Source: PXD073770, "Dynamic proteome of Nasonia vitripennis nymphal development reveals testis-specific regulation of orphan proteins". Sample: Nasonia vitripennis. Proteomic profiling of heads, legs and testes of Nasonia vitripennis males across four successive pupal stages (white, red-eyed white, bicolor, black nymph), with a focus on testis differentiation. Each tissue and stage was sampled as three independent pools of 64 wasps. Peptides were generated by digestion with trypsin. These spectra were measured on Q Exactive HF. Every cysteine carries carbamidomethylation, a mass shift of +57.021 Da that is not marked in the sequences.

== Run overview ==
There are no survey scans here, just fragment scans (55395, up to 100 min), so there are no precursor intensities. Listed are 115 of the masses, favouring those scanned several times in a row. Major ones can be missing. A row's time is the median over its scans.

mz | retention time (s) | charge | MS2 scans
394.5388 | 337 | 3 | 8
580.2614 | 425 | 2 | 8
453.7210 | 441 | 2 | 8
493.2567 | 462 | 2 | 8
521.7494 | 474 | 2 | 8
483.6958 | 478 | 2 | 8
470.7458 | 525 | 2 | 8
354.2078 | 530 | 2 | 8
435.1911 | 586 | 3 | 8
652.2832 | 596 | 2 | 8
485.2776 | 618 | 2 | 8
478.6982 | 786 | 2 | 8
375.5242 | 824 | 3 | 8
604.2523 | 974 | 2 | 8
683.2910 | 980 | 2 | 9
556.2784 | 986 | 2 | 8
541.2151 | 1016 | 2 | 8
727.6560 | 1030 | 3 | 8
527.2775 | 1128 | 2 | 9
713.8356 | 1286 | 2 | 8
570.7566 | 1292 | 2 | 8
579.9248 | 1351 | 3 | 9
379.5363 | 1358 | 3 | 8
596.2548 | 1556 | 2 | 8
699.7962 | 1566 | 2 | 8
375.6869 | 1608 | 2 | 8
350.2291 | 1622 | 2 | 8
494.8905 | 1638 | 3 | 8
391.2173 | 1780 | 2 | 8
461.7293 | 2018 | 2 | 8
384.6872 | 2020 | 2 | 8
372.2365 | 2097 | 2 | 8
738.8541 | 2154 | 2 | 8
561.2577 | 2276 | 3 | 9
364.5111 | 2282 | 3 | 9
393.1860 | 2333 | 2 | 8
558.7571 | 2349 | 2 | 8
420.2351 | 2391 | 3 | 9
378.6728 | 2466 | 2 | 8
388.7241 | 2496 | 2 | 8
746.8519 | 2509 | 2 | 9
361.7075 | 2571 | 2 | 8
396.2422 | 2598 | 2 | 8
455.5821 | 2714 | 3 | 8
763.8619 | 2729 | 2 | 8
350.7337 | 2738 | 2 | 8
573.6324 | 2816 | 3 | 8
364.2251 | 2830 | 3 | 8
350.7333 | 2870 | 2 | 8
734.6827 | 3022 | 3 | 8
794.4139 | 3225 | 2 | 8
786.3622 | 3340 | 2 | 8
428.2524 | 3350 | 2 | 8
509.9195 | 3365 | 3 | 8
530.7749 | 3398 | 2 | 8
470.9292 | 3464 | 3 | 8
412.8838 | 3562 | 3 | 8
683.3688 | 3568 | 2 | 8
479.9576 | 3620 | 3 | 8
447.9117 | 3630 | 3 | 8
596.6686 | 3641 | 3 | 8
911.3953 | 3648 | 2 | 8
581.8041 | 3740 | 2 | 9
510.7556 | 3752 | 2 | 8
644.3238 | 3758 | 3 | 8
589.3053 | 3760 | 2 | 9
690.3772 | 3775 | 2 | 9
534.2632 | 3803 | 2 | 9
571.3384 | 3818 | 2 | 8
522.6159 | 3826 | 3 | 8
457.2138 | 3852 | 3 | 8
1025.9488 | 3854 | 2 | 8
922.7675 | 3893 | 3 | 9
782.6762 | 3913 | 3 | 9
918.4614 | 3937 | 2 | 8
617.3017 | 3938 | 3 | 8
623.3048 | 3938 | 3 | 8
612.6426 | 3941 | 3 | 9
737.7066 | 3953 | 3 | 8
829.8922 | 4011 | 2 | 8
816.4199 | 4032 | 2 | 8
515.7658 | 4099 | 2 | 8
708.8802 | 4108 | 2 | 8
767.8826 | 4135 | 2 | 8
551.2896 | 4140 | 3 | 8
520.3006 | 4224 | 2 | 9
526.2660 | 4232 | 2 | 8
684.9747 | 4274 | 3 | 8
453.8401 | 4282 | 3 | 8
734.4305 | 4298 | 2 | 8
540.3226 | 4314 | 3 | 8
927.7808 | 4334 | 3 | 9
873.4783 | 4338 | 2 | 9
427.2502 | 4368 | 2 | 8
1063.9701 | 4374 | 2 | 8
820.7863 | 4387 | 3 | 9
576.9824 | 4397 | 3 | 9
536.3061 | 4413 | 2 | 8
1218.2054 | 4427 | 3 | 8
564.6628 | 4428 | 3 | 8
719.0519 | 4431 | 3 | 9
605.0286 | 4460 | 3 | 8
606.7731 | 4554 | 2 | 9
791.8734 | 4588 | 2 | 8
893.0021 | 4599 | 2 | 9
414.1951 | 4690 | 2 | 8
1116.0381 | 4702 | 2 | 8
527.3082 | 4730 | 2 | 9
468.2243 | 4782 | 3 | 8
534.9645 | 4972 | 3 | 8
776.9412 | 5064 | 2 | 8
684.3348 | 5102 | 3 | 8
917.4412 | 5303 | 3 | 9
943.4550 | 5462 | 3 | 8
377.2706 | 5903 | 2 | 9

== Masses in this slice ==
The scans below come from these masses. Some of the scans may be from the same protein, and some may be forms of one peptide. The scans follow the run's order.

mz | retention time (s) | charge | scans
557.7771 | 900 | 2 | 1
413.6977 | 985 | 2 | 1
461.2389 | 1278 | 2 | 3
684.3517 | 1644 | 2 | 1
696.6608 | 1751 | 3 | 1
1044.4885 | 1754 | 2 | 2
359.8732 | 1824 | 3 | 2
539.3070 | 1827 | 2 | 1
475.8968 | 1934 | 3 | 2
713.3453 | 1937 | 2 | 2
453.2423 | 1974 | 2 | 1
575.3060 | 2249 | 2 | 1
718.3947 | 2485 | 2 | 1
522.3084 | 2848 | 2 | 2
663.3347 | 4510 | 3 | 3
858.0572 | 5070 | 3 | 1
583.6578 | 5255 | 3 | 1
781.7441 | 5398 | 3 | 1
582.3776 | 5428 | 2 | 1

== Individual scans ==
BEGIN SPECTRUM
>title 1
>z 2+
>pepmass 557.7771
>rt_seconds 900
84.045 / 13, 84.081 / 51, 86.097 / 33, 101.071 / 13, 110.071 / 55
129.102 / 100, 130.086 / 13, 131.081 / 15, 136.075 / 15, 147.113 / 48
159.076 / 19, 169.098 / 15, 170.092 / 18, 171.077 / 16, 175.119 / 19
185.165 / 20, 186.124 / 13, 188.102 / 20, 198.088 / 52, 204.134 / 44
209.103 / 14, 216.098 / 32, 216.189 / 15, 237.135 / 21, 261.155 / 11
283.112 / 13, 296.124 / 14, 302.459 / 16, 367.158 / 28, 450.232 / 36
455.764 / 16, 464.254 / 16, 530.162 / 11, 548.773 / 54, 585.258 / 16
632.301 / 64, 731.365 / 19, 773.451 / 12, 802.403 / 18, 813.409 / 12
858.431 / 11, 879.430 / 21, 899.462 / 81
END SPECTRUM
Peak assignments: y1 +R 175.119, y6 632.301, y7 +V 731.365, y8 +A 802.403, y9 +P 899.462, y9++ 450.232, b2 +QS 216.098, b2-H2O 198.088, b3-NH3 296.124, b4-NH3 367.158, a1 101.071, a2 188.102, precursor-H2O++ 548.773, Imm-E-H2O 84.045
Matches:
1) QSPAVESSGPR [near certain, 99%]
Source protein: Signal recognition particle subunit SRP72 (A0A7M7G6T7)

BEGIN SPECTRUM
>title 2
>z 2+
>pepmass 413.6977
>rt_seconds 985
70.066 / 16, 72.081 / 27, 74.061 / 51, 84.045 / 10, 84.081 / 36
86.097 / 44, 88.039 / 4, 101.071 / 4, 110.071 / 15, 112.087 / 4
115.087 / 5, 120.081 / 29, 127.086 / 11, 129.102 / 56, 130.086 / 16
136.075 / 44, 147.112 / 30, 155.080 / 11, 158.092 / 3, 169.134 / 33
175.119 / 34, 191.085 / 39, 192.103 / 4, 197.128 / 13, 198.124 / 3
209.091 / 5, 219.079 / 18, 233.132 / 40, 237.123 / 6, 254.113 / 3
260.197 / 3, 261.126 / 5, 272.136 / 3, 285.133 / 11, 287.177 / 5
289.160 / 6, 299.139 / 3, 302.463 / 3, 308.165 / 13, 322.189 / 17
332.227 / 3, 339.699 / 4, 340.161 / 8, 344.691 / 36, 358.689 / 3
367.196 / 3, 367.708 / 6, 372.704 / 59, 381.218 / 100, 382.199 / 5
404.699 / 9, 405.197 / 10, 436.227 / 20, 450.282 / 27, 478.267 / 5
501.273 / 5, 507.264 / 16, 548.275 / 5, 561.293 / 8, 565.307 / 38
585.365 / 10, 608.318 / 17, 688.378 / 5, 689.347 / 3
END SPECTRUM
Peak assignments: y1 +R 175.119, y2 +N 289.160, y3 +F 436.227, y4 +A 507.264, y5 +T 608.318, b2 +M[+15.9949]A 219.079, y1-NH3 158.092, y2-NH3 272.136, b2-CH4SO 155.080, a2 191.085, Imm-T 74.061, Imm-R-NH3 112.087, Imm-F 120.081
Matches:
1) M[+15.9949]ATAFNR [near certain, 99%]
Source protein: PCI domain-containing protein (A0A7M7M1Y4)

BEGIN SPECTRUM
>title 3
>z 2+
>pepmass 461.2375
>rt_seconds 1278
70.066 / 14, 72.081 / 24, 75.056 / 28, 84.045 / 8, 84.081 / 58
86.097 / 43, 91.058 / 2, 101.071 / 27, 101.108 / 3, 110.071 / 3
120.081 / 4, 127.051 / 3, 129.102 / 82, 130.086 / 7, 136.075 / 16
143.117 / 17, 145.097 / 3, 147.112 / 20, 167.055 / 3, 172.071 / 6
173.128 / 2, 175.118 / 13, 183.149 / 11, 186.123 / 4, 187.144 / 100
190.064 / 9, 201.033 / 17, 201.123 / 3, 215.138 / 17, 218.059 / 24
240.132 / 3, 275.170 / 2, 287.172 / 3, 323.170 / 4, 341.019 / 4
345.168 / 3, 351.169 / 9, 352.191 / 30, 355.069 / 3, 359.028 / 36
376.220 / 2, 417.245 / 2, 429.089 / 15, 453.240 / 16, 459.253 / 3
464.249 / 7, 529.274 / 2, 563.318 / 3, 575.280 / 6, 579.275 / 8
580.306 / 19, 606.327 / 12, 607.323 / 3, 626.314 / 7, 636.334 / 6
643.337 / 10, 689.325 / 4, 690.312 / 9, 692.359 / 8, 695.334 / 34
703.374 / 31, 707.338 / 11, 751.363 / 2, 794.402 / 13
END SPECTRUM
Peak assignments: y1 +K 147.112, y3 +GM[+15.9949] 351.169, y4 +I 464.249, y5 +D 579.275, y6 +Q 707.338, b2 +TI 215.138, y1-H2O 129.102, y1-NH3 130.086, y3-CH4SO 287.172, y6-CH4SO 643.337, y6-H2O 689.325, y6-NH3 690.312, y6-H2O++ 345.168, a2 187.144, Imm-Q-NH3 84.045, Imm-K-NH3 84.081, Imm-L/I 86.097, Imm-Q 101.071, Imm-K 101.108
Matches:
1) TIQDIGM[+15.9949]K [near certain, 99%]
Source protein: Mitochondrial-processing peptidase subunit beta (100115333, A0A7M6UG10)

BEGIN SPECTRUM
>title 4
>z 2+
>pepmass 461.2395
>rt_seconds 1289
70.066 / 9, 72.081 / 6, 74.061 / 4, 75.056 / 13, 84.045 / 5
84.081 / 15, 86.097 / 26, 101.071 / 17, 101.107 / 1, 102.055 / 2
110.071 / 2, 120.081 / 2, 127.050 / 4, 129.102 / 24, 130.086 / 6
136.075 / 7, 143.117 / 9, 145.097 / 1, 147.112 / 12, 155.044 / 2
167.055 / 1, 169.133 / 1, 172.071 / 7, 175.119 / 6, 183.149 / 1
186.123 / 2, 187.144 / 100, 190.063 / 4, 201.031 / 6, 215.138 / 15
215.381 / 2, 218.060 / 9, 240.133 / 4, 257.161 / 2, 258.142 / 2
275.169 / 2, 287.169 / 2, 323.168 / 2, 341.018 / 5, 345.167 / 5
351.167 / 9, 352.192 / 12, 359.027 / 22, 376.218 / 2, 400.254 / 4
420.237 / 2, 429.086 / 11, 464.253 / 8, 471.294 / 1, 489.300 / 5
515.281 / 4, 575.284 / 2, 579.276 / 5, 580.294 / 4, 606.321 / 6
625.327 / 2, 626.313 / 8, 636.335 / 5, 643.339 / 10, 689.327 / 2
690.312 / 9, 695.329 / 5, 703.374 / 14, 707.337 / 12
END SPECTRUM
The same precursor as scan 3 and at about the same time. Shared peaks include that scan's b2, y1, y3, y4, y5 and y6.
Peak assignments: y1 +K 147.112, y3 +GM[+15.9949] 351.167, y4 +I 464.253, y5 +D 579.276, y6 +Q 707.337, b2 +TI 215.138, y1-H2O 129.102, y1-NH3 130.086, y3-CH4SO 287.169, y4-CH4SO 400.254, y5-CH4SO 515.281, y6-CH4SO 643.339, y6-H2O 689.327, y6-NH3 690.312, y6-H2O++ 345.167, a1 74.061, a2 187.144, Imm-Q-NH3 84.045, Imm-K-NH3 84.081, Imm-L/I 86.097, Imm-Q 101.071, Imm-K 101.107
Matches:
1) TIQDIGM[+15.9949]K [near certain, 99%]
Source protein: Mitochondrial-processing peptidase subunit beta (100115333, A0A7M6UG10)

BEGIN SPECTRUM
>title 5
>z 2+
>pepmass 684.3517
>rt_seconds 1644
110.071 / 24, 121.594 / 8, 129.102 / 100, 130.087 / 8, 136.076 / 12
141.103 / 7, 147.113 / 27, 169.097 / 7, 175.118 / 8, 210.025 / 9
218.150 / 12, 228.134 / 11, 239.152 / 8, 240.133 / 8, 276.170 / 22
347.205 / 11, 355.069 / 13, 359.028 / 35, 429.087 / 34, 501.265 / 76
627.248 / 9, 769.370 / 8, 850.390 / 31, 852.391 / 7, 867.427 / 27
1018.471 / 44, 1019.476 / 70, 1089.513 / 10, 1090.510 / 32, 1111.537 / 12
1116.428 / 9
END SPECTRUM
Peak assignments: y1 +K 147.113, y2 +A 218.150, y5 +PGE 501.265, y10 1111.537, b7 867.427, y1-H2O 129.102, y1-NH3 130.087, b2-H2O 239.152, b2-NH3 240.133, Imm-Y 136.076
Matches:
1) KQGNYYIPGEAK [very likely, 90%]
Source protein: Large ribosomal subunit protein uL30 (100122272, A0A7M7QV56)

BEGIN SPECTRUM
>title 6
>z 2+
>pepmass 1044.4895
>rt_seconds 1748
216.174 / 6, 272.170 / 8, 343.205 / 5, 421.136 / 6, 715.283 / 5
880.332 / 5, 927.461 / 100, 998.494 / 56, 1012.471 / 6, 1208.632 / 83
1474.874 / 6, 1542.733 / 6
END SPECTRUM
Peak assignments: y2 +PR 272.170, y3 +A 343.205, y9 927.461, y10 +A 998.494, y12 +PI 1208.632, b8 880.332, b7-H2O 715.283, int SGEM[+15.9949] 421.136
Matches:
1) ETTQSGEM[+15.9949]PIAPGNTSQAPR [very likely, 90%]
Source protein: PCI domain-containing protein (A0A7M7M1Y4)

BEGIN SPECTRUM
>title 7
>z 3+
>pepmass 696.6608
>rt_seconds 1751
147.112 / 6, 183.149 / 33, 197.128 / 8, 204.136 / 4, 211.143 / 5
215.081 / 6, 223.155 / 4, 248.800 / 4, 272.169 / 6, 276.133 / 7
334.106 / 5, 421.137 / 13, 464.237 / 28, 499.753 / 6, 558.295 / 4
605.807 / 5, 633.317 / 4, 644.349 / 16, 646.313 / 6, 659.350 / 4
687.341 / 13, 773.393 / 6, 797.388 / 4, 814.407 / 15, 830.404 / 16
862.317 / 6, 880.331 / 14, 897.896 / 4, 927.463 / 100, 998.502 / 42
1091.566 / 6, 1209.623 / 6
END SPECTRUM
Same neutral mass as scan 6, at another charge and at about the same time. The peaks in common include that scan's b8, y2, y9 and y10.
Peak assignments: y2 +PR 272.169, y5 +SQA 558.295, y6 +T 659.350, y7 +N 773.393, y8 +G 830.404, y9 +P 927.463, y9++ 464.237, y10 +A 998.502, y10++ 499.753, b8 880.331, b8-H2O 862.317, int PI-CO 183.149, int PI 211.143, int GEM[+15.9949] 334.106, int SGEM[+15.9949] 421.137
Matches:
1) ETTQSGEM[+15.9949]PIAPGNTSQAPR [very likely, 90%]
Source protein: PCI domain-containing protein (A0A7M7M1Y4)

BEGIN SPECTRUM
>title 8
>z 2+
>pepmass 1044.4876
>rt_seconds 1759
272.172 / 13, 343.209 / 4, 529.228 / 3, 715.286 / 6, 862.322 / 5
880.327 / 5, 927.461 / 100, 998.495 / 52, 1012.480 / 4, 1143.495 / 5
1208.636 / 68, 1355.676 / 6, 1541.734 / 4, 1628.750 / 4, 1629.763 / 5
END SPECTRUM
Same neutral mass as scan 7, in a different charge state and at about the same time. Shared peaks include scan 7's b8, y2, y9 and y10.
Peak assignments: y2 +PR 272.172, y3 +A 343.209, y9 927.461, y10 +A 998.495, y12 +PI 1208.636, y13 +M[+15.9949] 1355.676, y15 +GE 1541.734, y16 +S 1628.750, b8 880.327, b5-H2O 529.228, b7-H2O 715.286, b8-H2O 862.322, b11-H2O 1143.495, precursor-CH4SO++ 1012.480, y16 iso1 1629.763
Matches:
1) ETTQSGEM[+15.9949]PIAPGNTSQAPR [very likely, 90%]
Source protein: PCI domain-containing protein (A0A7M7M1Y4)

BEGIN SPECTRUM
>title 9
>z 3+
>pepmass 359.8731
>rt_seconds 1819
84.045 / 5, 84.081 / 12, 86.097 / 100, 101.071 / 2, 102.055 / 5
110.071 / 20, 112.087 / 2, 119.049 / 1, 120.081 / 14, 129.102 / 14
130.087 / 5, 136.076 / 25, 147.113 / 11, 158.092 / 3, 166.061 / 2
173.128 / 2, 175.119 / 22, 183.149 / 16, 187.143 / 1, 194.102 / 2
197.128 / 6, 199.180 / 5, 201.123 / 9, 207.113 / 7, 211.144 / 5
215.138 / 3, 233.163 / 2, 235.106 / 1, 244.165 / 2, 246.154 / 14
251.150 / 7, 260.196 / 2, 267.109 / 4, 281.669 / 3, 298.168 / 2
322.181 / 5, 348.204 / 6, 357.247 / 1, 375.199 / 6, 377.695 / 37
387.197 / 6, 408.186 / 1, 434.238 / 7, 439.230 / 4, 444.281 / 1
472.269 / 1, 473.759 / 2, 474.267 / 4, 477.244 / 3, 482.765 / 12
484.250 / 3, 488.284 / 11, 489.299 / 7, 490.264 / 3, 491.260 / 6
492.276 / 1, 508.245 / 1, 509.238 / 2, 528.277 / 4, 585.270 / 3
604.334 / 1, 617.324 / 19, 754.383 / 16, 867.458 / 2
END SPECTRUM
Peak assignments: y1 +R 175.119, y2 +A 246.154, y3 +E 375.199, y4 +I 488.284, y5 +E 617.324, y6 +H 754.383, y6++ 377.695, y7 +L 867.458, y7++ 434.238, y8++ +P 482.765, b2 +IP 211.144, y1-NH3 158.092, y8-H2O++ 473.759, a2 183.149, int LH 251.150, int HE 267.109, int PLH 348.204, int PLHE 477.244, int HEIE 509.238, Imm-E-H2O 84.045, Imm-L/I 86.097, Imm-E 102.055, Imm-H 110.071, Imm-R-NH3 112.087
Matches:
1) IPLHEIEAR [near certain, 99%]
Source protein: Mitochondrial-processing peptidase subunit beta (100115333, A0A7M6UG10)

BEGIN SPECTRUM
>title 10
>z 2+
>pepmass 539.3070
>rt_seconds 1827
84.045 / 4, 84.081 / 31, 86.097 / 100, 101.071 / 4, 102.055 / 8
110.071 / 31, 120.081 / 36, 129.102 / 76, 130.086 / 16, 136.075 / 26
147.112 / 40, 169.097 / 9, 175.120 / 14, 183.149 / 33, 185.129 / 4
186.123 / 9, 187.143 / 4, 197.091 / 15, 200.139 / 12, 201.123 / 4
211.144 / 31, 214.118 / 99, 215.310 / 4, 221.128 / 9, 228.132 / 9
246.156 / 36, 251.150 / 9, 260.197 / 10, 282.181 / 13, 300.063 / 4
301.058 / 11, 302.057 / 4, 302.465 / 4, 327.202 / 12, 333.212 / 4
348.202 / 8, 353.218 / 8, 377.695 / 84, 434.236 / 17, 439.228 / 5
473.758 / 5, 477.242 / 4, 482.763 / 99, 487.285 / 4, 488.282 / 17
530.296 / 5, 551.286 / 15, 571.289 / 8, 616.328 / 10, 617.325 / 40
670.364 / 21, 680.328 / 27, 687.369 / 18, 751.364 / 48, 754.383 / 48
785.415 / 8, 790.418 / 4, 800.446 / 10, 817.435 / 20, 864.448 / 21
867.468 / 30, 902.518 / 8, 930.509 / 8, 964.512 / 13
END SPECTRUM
The same neutral mass as scan 9, in a different charge state and at about the same time. Shared peaks include scan 9's y2, y4, y5, y6, y6++, y7, y7++ and y8++.
Peak assignments: y1 +R 175.120, y2 +A 246.156, y4 +IE 488.282, y5 +E 617.325, y6 +H 754.383, y6++ 377.695, y7 +L 867.468, y7++ 434.236, y8 +P 964.512, y8++ 482.763, b2 +IP 211.144, y8-H2O++ 473.758, a2 183.149, precursor-H2O++ 530.296, int LH 251.150, int PLH 348.202, int PLHE 477.242, Imm-E-H2O 84.045, Imm-L/I 86.097, Imm-E 102.055, Imm-H 110.071
Matches:
1) IPLHEIEAR [near certain, 99%]
Source protein: Mitochondrial-processing peptidase subunit beta (100115333, A0A7M6UG10)

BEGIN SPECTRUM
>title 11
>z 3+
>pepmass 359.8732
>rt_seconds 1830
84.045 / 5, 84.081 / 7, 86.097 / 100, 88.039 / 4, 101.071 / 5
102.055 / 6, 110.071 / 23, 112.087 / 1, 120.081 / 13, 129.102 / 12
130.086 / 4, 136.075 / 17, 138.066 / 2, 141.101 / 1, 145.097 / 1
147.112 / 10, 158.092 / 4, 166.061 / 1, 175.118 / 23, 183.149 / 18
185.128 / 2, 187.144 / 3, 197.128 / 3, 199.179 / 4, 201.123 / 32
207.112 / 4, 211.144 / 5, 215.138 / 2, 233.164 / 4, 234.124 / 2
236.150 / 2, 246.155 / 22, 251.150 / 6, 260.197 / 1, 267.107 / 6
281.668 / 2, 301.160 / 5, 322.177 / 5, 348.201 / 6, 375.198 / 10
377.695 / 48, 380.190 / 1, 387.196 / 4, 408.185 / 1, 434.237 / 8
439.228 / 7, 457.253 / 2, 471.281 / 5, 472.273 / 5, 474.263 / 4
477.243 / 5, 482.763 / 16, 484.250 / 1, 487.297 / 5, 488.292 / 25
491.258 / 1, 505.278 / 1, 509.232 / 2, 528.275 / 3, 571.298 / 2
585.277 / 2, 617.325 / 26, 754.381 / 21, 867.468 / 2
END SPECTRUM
The same precursor as scan 9 and at about the same time. Shared peaks include that scan's y2, y3, y5, y6, y6++, y7, y7++ and y8++.
Peak assignments: y1 +R 175.118, y2 +A 246.155, y3 +E 375.198, y5 +EI 617.325, y6 +H 754.381, y6++ 377.695, y7 +L 867.468, y7++ 434.237, y8++ +P 482.763, y8+++ 322.177, b2 +IP 211.144, y1-NH3 158.092, a2 183.149, int LH 251.150, int HE 267.107, int PLH 348.201, int LHE 380.190, int PLHE 477.243, int HEIE 509.232, Imm-E-H2O 84.045, Imm-L/I 86.097, Imm-E 102.055, Imm-H 110.071, Imm-R-NH3 112.087
Matches:
1) IPLHEIEAR [near certain, 99%]
Source protein: Mitochondrial-processing peptidase subunit beta (100115333, A0A7M6UG10)

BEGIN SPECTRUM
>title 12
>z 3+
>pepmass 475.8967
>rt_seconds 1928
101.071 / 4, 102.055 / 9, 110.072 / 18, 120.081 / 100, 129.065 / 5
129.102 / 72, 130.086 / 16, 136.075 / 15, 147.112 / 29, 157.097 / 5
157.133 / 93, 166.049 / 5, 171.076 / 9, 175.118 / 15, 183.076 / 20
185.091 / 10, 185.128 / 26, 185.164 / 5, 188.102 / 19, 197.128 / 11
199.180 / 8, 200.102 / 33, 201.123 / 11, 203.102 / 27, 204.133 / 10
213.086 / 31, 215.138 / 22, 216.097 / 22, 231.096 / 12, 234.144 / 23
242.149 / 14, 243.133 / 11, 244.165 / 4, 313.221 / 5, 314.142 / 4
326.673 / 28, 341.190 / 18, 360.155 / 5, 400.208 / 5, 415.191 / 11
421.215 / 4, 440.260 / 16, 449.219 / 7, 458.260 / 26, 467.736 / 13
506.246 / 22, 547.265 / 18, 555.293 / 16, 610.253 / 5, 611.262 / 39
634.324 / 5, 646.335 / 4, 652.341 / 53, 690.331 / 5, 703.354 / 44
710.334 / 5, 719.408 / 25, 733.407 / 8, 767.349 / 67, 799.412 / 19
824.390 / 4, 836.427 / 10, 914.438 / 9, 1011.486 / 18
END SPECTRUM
Peak assignments: y1 +K 147.112, y2 +G 204.133, y3 +H 341.190, y4 +V 440.260, y5 +D 555.293, y6 +P 652.341, y6++ 326.673, y7 +F 799.412, y7++ 400.208, y8 +D 914.438, y9 +P 1011.486, y9++ 506.246, b2 +AQ 200.102, b3 +N 314.142, b4 +T 415.191, y1-H2O 129.102, y1-NH3 130.086, y6-H2O 634.324, b2-NH3 183.076, b6-NH3 610.253, int PDF 360.155, Imm-Q 101.071, Imm-H 110.072, Imm-F 120.081
Matches:
1) AQNTPDFPDVHGK [near certain, 99%]
Source protein: PCI domain-containing protein (A0A7M7M1Y4)

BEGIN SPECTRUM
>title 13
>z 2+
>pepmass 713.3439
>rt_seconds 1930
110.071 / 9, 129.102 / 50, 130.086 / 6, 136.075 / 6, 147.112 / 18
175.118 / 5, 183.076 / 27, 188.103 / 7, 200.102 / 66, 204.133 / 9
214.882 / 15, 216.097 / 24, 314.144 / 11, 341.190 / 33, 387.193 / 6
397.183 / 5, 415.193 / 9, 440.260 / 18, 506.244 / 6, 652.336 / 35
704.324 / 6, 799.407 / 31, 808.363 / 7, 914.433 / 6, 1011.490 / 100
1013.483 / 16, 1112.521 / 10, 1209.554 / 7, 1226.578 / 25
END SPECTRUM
Same neutral mass as scan 12, in a different charge state and at about the same time. Recurring here: scan 12's y2, y3, y4, y6, y7, y8, y9 and y9++.
Peak assignments: y1 +K 147.112, y2 +G 204.133, y3 +H 341.190, y4 +V 440.260, y6 +PD 652.336, y7 +F 799.407, y8 +D 914.433, y9 +P 1011.490, y9++ 506.244, y10 +T 1112.521, y11 +N 1226.578, b2 +AQ 200.102, b3 +N 314.144, b4 +T 415.193, y1-H2O 129.102, y1-NH3 130.086, y11-NH3 1209.554, b2-NH3 183.076, b4-H2O 397.183, int NT-CO 188.103, int NT 216.097, Imm-H 110.071
Matches:
1) AQNTPDFPDVHGK [near certain, 99%]
Source protein: PCI domain-containing protein (A0A7M7M1Y4)

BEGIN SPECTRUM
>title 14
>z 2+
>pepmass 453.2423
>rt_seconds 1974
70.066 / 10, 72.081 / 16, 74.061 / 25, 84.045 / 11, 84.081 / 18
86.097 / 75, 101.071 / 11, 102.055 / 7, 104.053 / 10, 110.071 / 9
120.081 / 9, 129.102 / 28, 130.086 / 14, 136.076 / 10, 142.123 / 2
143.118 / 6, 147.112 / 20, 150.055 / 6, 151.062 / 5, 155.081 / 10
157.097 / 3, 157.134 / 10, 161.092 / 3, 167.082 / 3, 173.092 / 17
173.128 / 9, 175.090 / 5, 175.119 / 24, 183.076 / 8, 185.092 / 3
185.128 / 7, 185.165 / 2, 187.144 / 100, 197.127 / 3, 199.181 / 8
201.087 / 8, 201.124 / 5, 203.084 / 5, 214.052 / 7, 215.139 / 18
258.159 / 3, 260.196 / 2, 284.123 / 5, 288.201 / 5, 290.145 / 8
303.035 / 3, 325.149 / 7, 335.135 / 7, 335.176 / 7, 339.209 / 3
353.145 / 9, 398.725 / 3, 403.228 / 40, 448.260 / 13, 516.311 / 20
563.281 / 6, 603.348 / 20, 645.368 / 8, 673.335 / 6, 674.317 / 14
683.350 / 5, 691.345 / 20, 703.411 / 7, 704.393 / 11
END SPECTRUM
Against scan 3, the neutral mass is about 15.99 Da lighter. Shared peaks include that scan's b2 and y1. Moved by the same mass: that scan's y3 to 335.176, y4 to 448.260, y5 to 563.281, y6 to 691.345.
Peak assignments: y1 +K 147.112, y3 +GM 335.176, y4 +I 448.260, y5 +D 563.281, y6 +Q 691.345, b2 +TI 215.139, y1-H2O 129.102, y1-NH3 130.086, y6-H2O 673.335, y6-NH3 674.317, b2-H2O 197.127, a1 74.061, a2 187.144, Imm-Q-NH3 84.045, Imm-K-NH3 84.081, Imm-L/I 86.097, Imm-Q 101.071, Imm-M 104.053
Matches:
1) TIQDIGMK [near certain, 99%]
Source protein: Mitochondrial-processing peptidase subunit beta (100115333, A0A7M6UG10)
Likely also present: EATSILDR (2+, m/z 452.74): y1 175.119, b2 201.087, y2 290.145, y3 403.228, y4 516.311, y5 603.348, y6 704.393

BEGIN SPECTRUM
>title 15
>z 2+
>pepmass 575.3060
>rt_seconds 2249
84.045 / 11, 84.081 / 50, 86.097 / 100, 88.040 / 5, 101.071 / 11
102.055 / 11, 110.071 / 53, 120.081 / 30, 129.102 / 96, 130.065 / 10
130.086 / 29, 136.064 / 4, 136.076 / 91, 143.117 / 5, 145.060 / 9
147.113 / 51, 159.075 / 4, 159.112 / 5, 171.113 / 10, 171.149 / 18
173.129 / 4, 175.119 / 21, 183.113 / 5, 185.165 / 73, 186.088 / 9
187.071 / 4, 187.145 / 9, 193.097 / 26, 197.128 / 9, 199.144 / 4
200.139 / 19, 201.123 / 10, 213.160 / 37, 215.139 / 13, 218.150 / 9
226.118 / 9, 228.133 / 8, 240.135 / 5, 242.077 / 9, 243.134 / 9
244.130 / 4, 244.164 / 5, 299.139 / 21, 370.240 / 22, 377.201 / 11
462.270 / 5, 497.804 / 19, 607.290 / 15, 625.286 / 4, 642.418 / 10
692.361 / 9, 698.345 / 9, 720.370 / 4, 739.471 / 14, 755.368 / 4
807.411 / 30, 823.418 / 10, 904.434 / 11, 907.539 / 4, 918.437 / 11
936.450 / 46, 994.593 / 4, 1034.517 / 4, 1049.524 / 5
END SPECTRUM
Peak assignments: y1 +K 147.113, y3 +TE 377.201, y5 +TE 607.290, y6 +L 720.370, y7 +S 807.411, y8 +E 936.450, y9 +L 1049.524, b2 +VL 213.160, y1-H2O 129.102, y1-NH3 130.086, y8-H2O 918.437, a2 185.165, Imm-E-H2O 84.045, Imm-K-NH3 84.081, Imm-L/I 86.097, Imm-E 102.055
Matches:
1) VLESLTETEK isolated at M+1 [near certain, 99%]
Source protein: Signal recognition particle subunit SRP72 (A0A7M7G6T7)

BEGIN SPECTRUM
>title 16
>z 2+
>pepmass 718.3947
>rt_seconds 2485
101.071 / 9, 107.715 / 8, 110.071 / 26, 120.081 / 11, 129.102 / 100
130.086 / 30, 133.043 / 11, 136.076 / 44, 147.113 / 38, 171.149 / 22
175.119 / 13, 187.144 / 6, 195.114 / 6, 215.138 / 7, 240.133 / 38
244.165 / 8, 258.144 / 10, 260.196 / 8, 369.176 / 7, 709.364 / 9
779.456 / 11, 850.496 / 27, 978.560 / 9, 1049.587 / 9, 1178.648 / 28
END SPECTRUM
Peak assignments: y1 +K 147.113, y2 +L 260.196, y7 779.456, y8 +A 850.496, y9 +Q 978.560, y10 +A 1049.587, y11 +E 1178.648, b2 +EK 258.144, y1-H2O 129.102, y1-NH3 130.086, b2-H2O 240.133, b3-H2O 369.176, Imm-Q 101.071, Imm-Y 136.076
Matches:
1) EKEAQALYTAALK [near certain, 99%]
Source protein: Signal recognition particle subunit SRP72 (A0A7M7G6T7)

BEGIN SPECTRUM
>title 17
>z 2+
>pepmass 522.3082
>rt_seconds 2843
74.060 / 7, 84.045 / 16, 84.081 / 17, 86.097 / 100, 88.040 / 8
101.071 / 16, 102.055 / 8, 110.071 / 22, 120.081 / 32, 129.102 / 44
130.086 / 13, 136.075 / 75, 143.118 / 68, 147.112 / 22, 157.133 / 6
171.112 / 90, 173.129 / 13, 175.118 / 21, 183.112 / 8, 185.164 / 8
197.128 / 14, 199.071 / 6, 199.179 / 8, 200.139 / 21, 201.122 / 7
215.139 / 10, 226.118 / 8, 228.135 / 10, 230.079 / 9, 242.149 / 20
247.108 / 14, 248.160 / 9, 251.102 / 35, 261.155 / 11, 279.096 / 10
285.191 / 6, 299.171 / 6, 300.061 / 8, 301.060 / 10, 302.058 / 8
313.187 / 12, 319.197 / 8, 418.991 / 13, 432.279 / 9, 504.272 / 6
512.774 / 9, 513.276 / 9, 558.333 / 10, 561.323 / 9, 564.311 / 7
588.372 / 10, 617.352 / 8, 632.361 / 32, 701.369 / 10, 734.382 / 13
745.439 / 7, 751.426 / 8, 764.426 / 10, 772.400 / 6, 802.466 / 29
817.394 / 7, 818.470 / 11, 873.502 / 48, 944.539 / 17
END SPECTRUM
Peak assignments: y1 +K 147.112, y2 +T 248.160, y3 +A 319.197, y4 +L 432.279, y5 +E 561.323, y6 +A 632.361, y7 +L 745.439, y8 +G 802.466, y9 +A 873.502, y10 +A 944.539, b2 +VA 171.112, b3 +A 242.149, b4 +G 299.171, y1-H2O 129.102, y1-NH3 130.086, a2 143.118, int AAGL 313.187, Imm-T 74.060, Imm-E-H2O 84.045, Imm-K-NH3 84.081, Imm-L/I 86.097, Imm-E 102.055
Matches:
1) VAAGLAELATK [near certain, 99%]
Source protein: PCI domain-containing protein (A0A7M7M1Y4)

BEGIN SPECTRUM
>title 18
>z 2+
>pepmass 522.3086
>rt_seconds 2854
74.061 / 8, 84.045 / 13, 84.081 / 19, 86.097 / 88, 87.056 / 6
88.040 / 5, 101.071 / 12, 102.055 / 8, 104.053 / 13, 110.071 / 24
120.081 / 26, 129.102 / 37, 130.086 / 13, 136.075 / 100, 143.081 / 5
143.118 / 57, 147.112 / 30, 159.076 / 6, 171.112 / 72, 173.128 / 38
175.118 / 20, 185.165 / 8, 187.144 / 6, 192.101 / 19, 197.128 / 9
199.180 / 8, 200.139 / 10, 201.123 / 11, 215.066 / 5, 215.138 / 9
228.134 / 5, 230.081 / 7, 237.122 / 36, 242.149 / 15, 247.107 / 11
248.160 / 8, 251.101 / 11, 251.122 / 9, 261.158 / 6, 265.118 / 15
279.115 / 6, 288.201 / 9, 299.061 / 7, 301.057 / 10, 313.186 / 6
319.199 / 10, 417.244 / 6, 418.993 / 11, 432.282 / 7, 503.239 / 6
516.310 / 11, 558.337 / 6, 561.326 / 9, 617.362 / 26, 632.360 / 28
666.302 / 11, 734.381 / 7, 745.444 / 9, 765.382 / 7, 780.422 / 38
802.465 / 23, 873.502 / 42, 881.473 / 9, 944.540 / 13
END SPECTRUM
The same precursor as scan 17 and at about the same time. Shared peaks include that scan's y3, y4, y5, y6, y7, y8, y9 and y10.
Peak assignments: y1 +K 147.112, y2 +T 248.160, y3 +A 319.199, y4 +L 432.282, y5 +E 561.326, y6 +A 632.360, y7 +L 745.444, y8 +G 802.465, y9 +A 873.502, y10 +A 944.540, b2 +VA 171.112, b3 +A 242.149, y1-H2O 129.102, y1-NH3 130.086, a2 143.118, int AAGL 313.186, Imm-T 74.061, Imm-E-H2O 84.045, Imm-K-NH3 84.081, Imm-L/I 86.097, Imm-E 102.055
Matches:
1) VAAGLAELATK [near certain, 99%]
Source protein: PCI domain-containing protein (A0A7M7M1Y4)
Likely also present: YTYTVELR (2+, m/z 522.77): y1 175.118, b2 265.118, y2 288.201, y3 417.244, y4 516.310, y5 617.362, y6 780.422, y7 881.473

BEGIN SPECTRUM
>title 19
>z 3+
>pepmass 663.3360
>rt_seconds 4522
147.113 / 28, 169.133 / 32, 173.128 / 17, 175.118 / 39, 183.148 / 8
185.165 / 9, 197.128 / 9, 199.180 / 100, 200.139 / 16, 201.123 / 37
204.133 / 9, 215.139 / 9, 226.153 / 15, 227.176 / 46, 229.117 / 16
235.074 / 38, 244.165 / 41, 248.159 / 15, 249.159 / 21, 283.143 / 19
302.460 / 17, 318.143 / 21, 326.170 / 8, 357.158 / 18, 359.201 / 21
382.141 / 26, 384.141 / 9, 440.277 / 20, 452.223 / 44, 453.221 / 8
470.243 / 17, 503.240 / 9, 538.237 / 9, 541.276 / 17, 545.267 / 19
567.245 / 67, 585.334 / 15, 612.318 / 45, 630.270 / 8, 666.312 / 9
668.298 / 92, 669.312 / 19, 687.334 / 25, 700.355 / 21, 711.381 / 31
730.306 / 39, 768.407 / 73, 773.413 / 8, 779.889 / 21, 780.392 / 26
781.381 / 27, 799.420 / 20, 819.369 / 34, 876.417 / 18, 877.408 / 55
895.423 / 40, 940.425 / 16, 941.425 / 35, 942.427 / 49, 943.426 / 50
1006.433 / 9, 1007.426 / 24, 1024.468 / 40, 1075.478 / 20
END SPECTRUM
Peak assignments: y1 +R 175.118, y3 +YN 452.223, y4 +D 567.245, y5 +T 668.298, y6 +L 781.381, y7 +N 895.423, y8 +E 1024.468, b3 +CPV 357.158, b4 +I 470.243, b5 +A 541.276, b6 +A 612.318, b7 +V 711.381, b8 +G 768.407, y7-H2O 877.408, int PVE 326.170
Matches:
1) CPVIAAVGPVENLTDYNR [near certain, 99%]
Source protein: Mitochondrial-processing peptidase subunit beta (100115333, A0A7M6UG10)

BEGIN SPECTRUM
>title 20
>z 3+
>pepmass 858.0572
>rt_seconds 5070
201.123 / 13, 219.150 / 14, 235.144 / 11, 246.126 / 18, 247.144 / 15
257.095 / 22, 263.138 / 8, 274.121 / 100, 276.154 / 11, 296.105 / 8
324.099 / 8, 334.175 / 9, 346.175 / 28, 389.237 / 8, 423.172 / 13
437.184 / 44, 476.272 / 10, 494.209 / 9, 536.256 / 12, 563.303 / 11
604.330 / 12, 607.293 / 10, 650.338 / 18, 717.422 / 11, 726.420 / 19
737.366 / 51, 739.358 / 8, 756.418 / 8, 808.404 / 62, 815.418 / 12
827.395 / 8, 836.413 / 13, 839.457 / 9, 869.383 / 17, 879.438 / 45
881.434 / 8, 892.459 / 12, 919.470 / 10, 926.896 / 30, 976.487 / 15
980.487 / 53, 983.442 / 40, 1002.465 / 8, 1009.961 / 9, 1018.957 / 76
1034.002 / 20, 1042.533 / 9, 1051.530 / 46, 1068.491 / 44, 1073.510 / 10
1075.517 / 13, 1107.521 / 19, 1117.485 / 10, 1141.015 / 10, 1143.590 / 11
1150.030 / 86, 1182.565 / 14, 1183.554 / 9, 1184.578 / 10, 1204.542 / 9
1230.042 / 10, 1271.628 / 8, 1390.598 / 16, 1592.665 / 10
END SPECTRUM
Peak assignments: -
Matches: no peptide assigned

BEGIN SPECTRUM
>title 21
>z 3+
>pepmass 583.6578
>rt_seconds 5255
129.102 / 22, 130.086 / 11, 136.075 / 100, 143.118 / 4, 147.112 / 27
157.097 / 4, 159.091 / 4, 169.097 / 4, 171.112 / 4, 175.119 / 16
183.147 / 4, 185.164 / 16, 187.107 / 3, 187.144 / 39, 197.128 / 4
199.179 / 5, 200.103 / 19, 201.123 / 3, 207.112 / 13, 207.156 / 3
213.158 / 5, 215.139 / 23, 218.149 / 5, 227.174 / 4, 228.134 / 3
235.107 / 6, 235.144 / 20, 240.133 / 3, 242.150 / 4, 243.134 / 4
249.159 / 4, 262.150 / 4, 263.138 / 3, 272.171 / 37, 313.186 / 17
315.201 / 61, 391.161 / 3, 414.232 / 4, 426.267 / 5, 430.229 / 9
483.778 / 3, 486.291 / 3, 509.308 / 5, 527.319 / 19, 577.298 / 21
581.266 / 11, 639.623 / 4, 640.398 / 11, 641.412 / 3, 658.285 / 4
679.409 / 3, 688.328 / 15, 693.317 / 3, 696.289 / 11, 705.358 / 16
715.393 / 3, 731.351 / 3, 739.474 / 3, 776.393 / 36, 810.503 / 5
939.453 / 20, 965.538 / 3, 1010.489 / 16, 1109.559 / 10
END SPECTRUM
Peak assignments: y1 +K 147.112, y2 +A 218.149, y3 +P 315.201, y4 +D 430.229, y5 +F 577.298, y6 +Q 705.358, y7 +A 776.393, y8 +Y 939.453, y9 +A 1010.489, y10 +V 1109.559, b2 +TL 215.139, b4 +AQ 414.232, b5 +L 527.319, b6 +I 640.398, b7 +V 739.474, b8 +A 810.503, y1-H2O 129.102, y1-NH3 130.086, y2-NH3 201.123, y6-NH3 688.328, b2-H2O 197.128, b5-H2O 509.308, a2 187.144, int VA-CO 143.118, int PA 169.097, int VA 171.112, int IV-CO 185.164, int LI-CO 199.179, int AQ 200.103, int AY-CO 207.112, int IV 213.158, int LI 227.174, int AY 235.107, int QL 242.150, int LAQ 313.186, int QFD 391.161, int LAQL 426.267, Imm-Y 136.075
Matches:
1) TLAQLIVAYAQFDPAK [near certain, 99%]
Source protein: Signal recognition particle subunit SRP72 (A0A7M7G6T7)

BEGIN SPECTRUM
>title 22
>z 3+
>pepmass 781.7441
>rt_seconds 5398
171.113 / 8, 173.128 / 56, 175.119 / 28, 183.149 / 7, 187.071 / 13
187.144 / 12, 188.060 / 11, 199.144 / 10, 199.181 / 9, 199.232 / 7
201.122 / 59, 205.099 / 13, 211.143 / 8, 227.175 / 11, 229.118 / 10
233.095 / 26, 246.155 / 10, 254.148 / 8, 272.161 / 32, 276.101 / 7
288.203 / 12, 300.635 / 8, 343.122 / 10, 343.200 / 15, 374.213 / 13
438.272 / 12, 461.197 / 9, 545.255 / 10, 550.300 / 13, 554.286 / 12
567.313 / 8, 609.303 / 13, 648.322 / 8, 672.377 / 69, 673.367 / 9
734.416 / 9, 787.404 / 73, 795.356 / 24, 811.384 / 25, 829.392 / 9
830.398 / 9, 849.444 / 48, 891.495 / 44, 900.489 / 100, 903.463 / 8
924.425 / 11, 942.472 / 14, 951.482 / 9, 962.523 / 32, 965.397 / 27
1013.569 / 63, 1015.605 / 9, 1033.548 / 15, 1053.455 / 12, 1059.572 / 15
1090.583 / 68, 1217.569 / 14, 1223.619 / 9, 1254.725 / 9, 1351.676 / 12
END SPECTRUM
Peak assignments: y1 +R 175.119, y2 +A 246.155, y3 +Q 374.213, y6 +GQI 672.377, y7 +D 787.404, y8 +L 900.489, y9 +I 1013.569, y11 +QL 1254.725, b2 +TV 201.122, b3 +A 272.161, b4 +A 343.200, b8 829.392, b9 +L 942.472, b11 +M[+15.9949]Q 1217.569, b3-H2O 254.148, b5-H2O 438.272, b6-H2O 567.313, b8-H2O 811.384, a2 173.128, int VA 171.113, int LI-CO 199.181, int LI 227.175, int LD 229.118, int M[+15.9949]Q 276.101, b8 iso1 830.398
Matches:
1) TVAALEDELM[+15.9949]QLILDGQIQAR [near certain, 99%]
Source protein: PCI domain-containing protein (A0A7M7M1Y4)
Likely also present: DASSLGAIDAIFDLR (2+, m/z 782.40): b2 187.071, y2 288.203, y4 550.300, y6 734.416, y7 849.444, y8 962.523, y10 1090.583

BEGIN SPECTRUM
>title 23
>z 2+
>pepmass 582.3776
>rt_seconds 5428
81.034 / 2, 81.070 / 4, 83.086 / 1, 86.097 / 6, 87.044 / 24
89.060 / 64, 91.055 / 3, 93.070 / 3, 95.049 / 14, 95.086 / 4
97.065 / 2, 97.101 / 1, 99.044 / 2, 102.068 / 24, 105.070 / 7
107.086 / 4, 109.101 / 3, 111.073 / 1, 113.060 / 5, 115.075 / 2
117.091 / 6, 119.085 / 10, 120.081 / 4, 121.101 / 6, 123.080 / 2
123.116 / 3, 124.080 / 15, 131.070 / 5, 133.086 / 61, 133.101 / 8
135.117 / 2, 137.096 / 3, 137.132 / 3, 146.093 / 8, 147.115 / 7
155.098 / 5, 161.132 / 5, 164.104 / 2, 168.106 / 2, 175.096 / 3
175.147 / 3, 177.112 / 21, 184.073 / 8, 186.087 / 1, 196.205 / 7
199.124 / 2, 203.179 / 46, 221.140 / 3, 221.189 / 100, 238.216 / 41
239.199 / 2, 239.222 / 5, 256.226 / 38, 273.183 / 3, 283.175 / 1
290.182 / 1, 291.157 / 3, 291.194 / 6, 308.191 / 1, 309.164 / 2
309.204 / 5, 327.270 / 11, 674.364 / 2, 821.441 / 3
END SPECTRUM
Peak assignments: -
Matches: no confident match

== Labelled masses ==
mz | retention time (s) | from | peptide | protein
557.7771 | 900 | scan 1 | QSPAVESSGPR | Signal recognition particle subunit SRP72 (A0A7M7G6T7)
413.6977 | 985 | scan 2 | M[+15.9949]ATAFNR | PCI domain-containing protein (A0A7M7M1Y4)
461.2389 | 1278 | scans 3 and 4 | TIQDIGM[+15.9949]K | Mitochondrial-processing peptidase subunit beta (A0A7M6UG10)
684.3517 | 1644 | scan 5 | KQGNYYIPGEAK | Large ribosomal subunit protein uL30 (A0A7M7QV56)
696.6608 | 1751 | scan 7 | ETTQSGEM[+15.9949]PIAPGNTSQAPR | PCI domain-containing protein (A0A7M7M1Y4)
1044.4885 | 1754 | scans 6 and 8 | ETTQSGEM[+15.9949]PIAPGNTSQAPR | PCI domain-containing protein (A0A7M7M1Y4)
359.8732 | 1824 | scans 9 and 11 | IPLHEIEAR | Mitochondrial-processing peptidase subunit beta (A0A7M6UG10)
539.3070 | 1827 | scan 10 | IPLHEIEAR | Mitochondrial-processing peptidase subunit beta (A0A7M6UG10)
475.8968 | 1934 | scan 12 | AQNTPDFPDVHGK | PCI domain-containing protein (A0A7M7M1Y4)
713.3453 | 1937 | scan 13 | AQNTPDFPDVHGK | PCI domain-containing protein (A0A7M7M1Y4)
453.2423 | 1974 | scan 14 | TIQDIGMK | Mitochondrial-processing peptidase subunit beta (A0A7M6UG10)
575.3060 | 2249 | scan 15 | VLESLTETEK isolated at M+1 | Signal recognition particle subunit SRP72 (A0A7M7G6T7)
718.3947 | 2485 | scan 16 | EKEAQALYTAALK | Signal recognition particle subunit SRP72 (A0A7M7G6T7)
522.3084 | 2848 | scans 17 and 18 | VAAGLAELATK | PCI domain-containing protein (A0A7M7M1Y4)
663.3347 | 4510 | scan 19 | CPVIAAVGPVENLTDYNR | Mitochondrial-processing peptidase subunit beta (A0A7M6UG10)
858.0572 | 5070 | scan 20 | no label | -
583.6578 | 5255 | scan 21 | TLAQLIVAYAQFDPAK | Signal recognition particle subunit SRP72 (A0A7M7G6T7)
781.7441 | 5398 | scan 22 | TVAALEDELM[+15.9949]QLILDGQIQAR | PCI domain-containing protein (A0A7M7M1Y4)
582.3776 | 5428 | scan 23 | no label | -

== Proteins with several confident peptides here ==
- Scans 1, 15, 16 and 21: 4 peptides of Signal recognition particle subunit SRP72 (A0A7M7G6T7). These scans cover residues 241-253, 393-402, 482-497 and 626-636 of its 653 residues.
- Scans 2, 6, 7, 8, 12, 13, 17, 18 and 22: 5 peptides of PCI domain-containing protein (A0A7M7M1Y4). These scans cover residues 216-228, 240-250, 378-405 and 461-480 of its 481 residues.
- Scans 3, 4, 9, 10, 11, 14 and 19: 3 peptides of Mitochondrial-processing peptidase subunit beta (100115333, A0A7M6UG10). These scans cover residues 421-429, 437-444 and 450-467 of its 477 residues.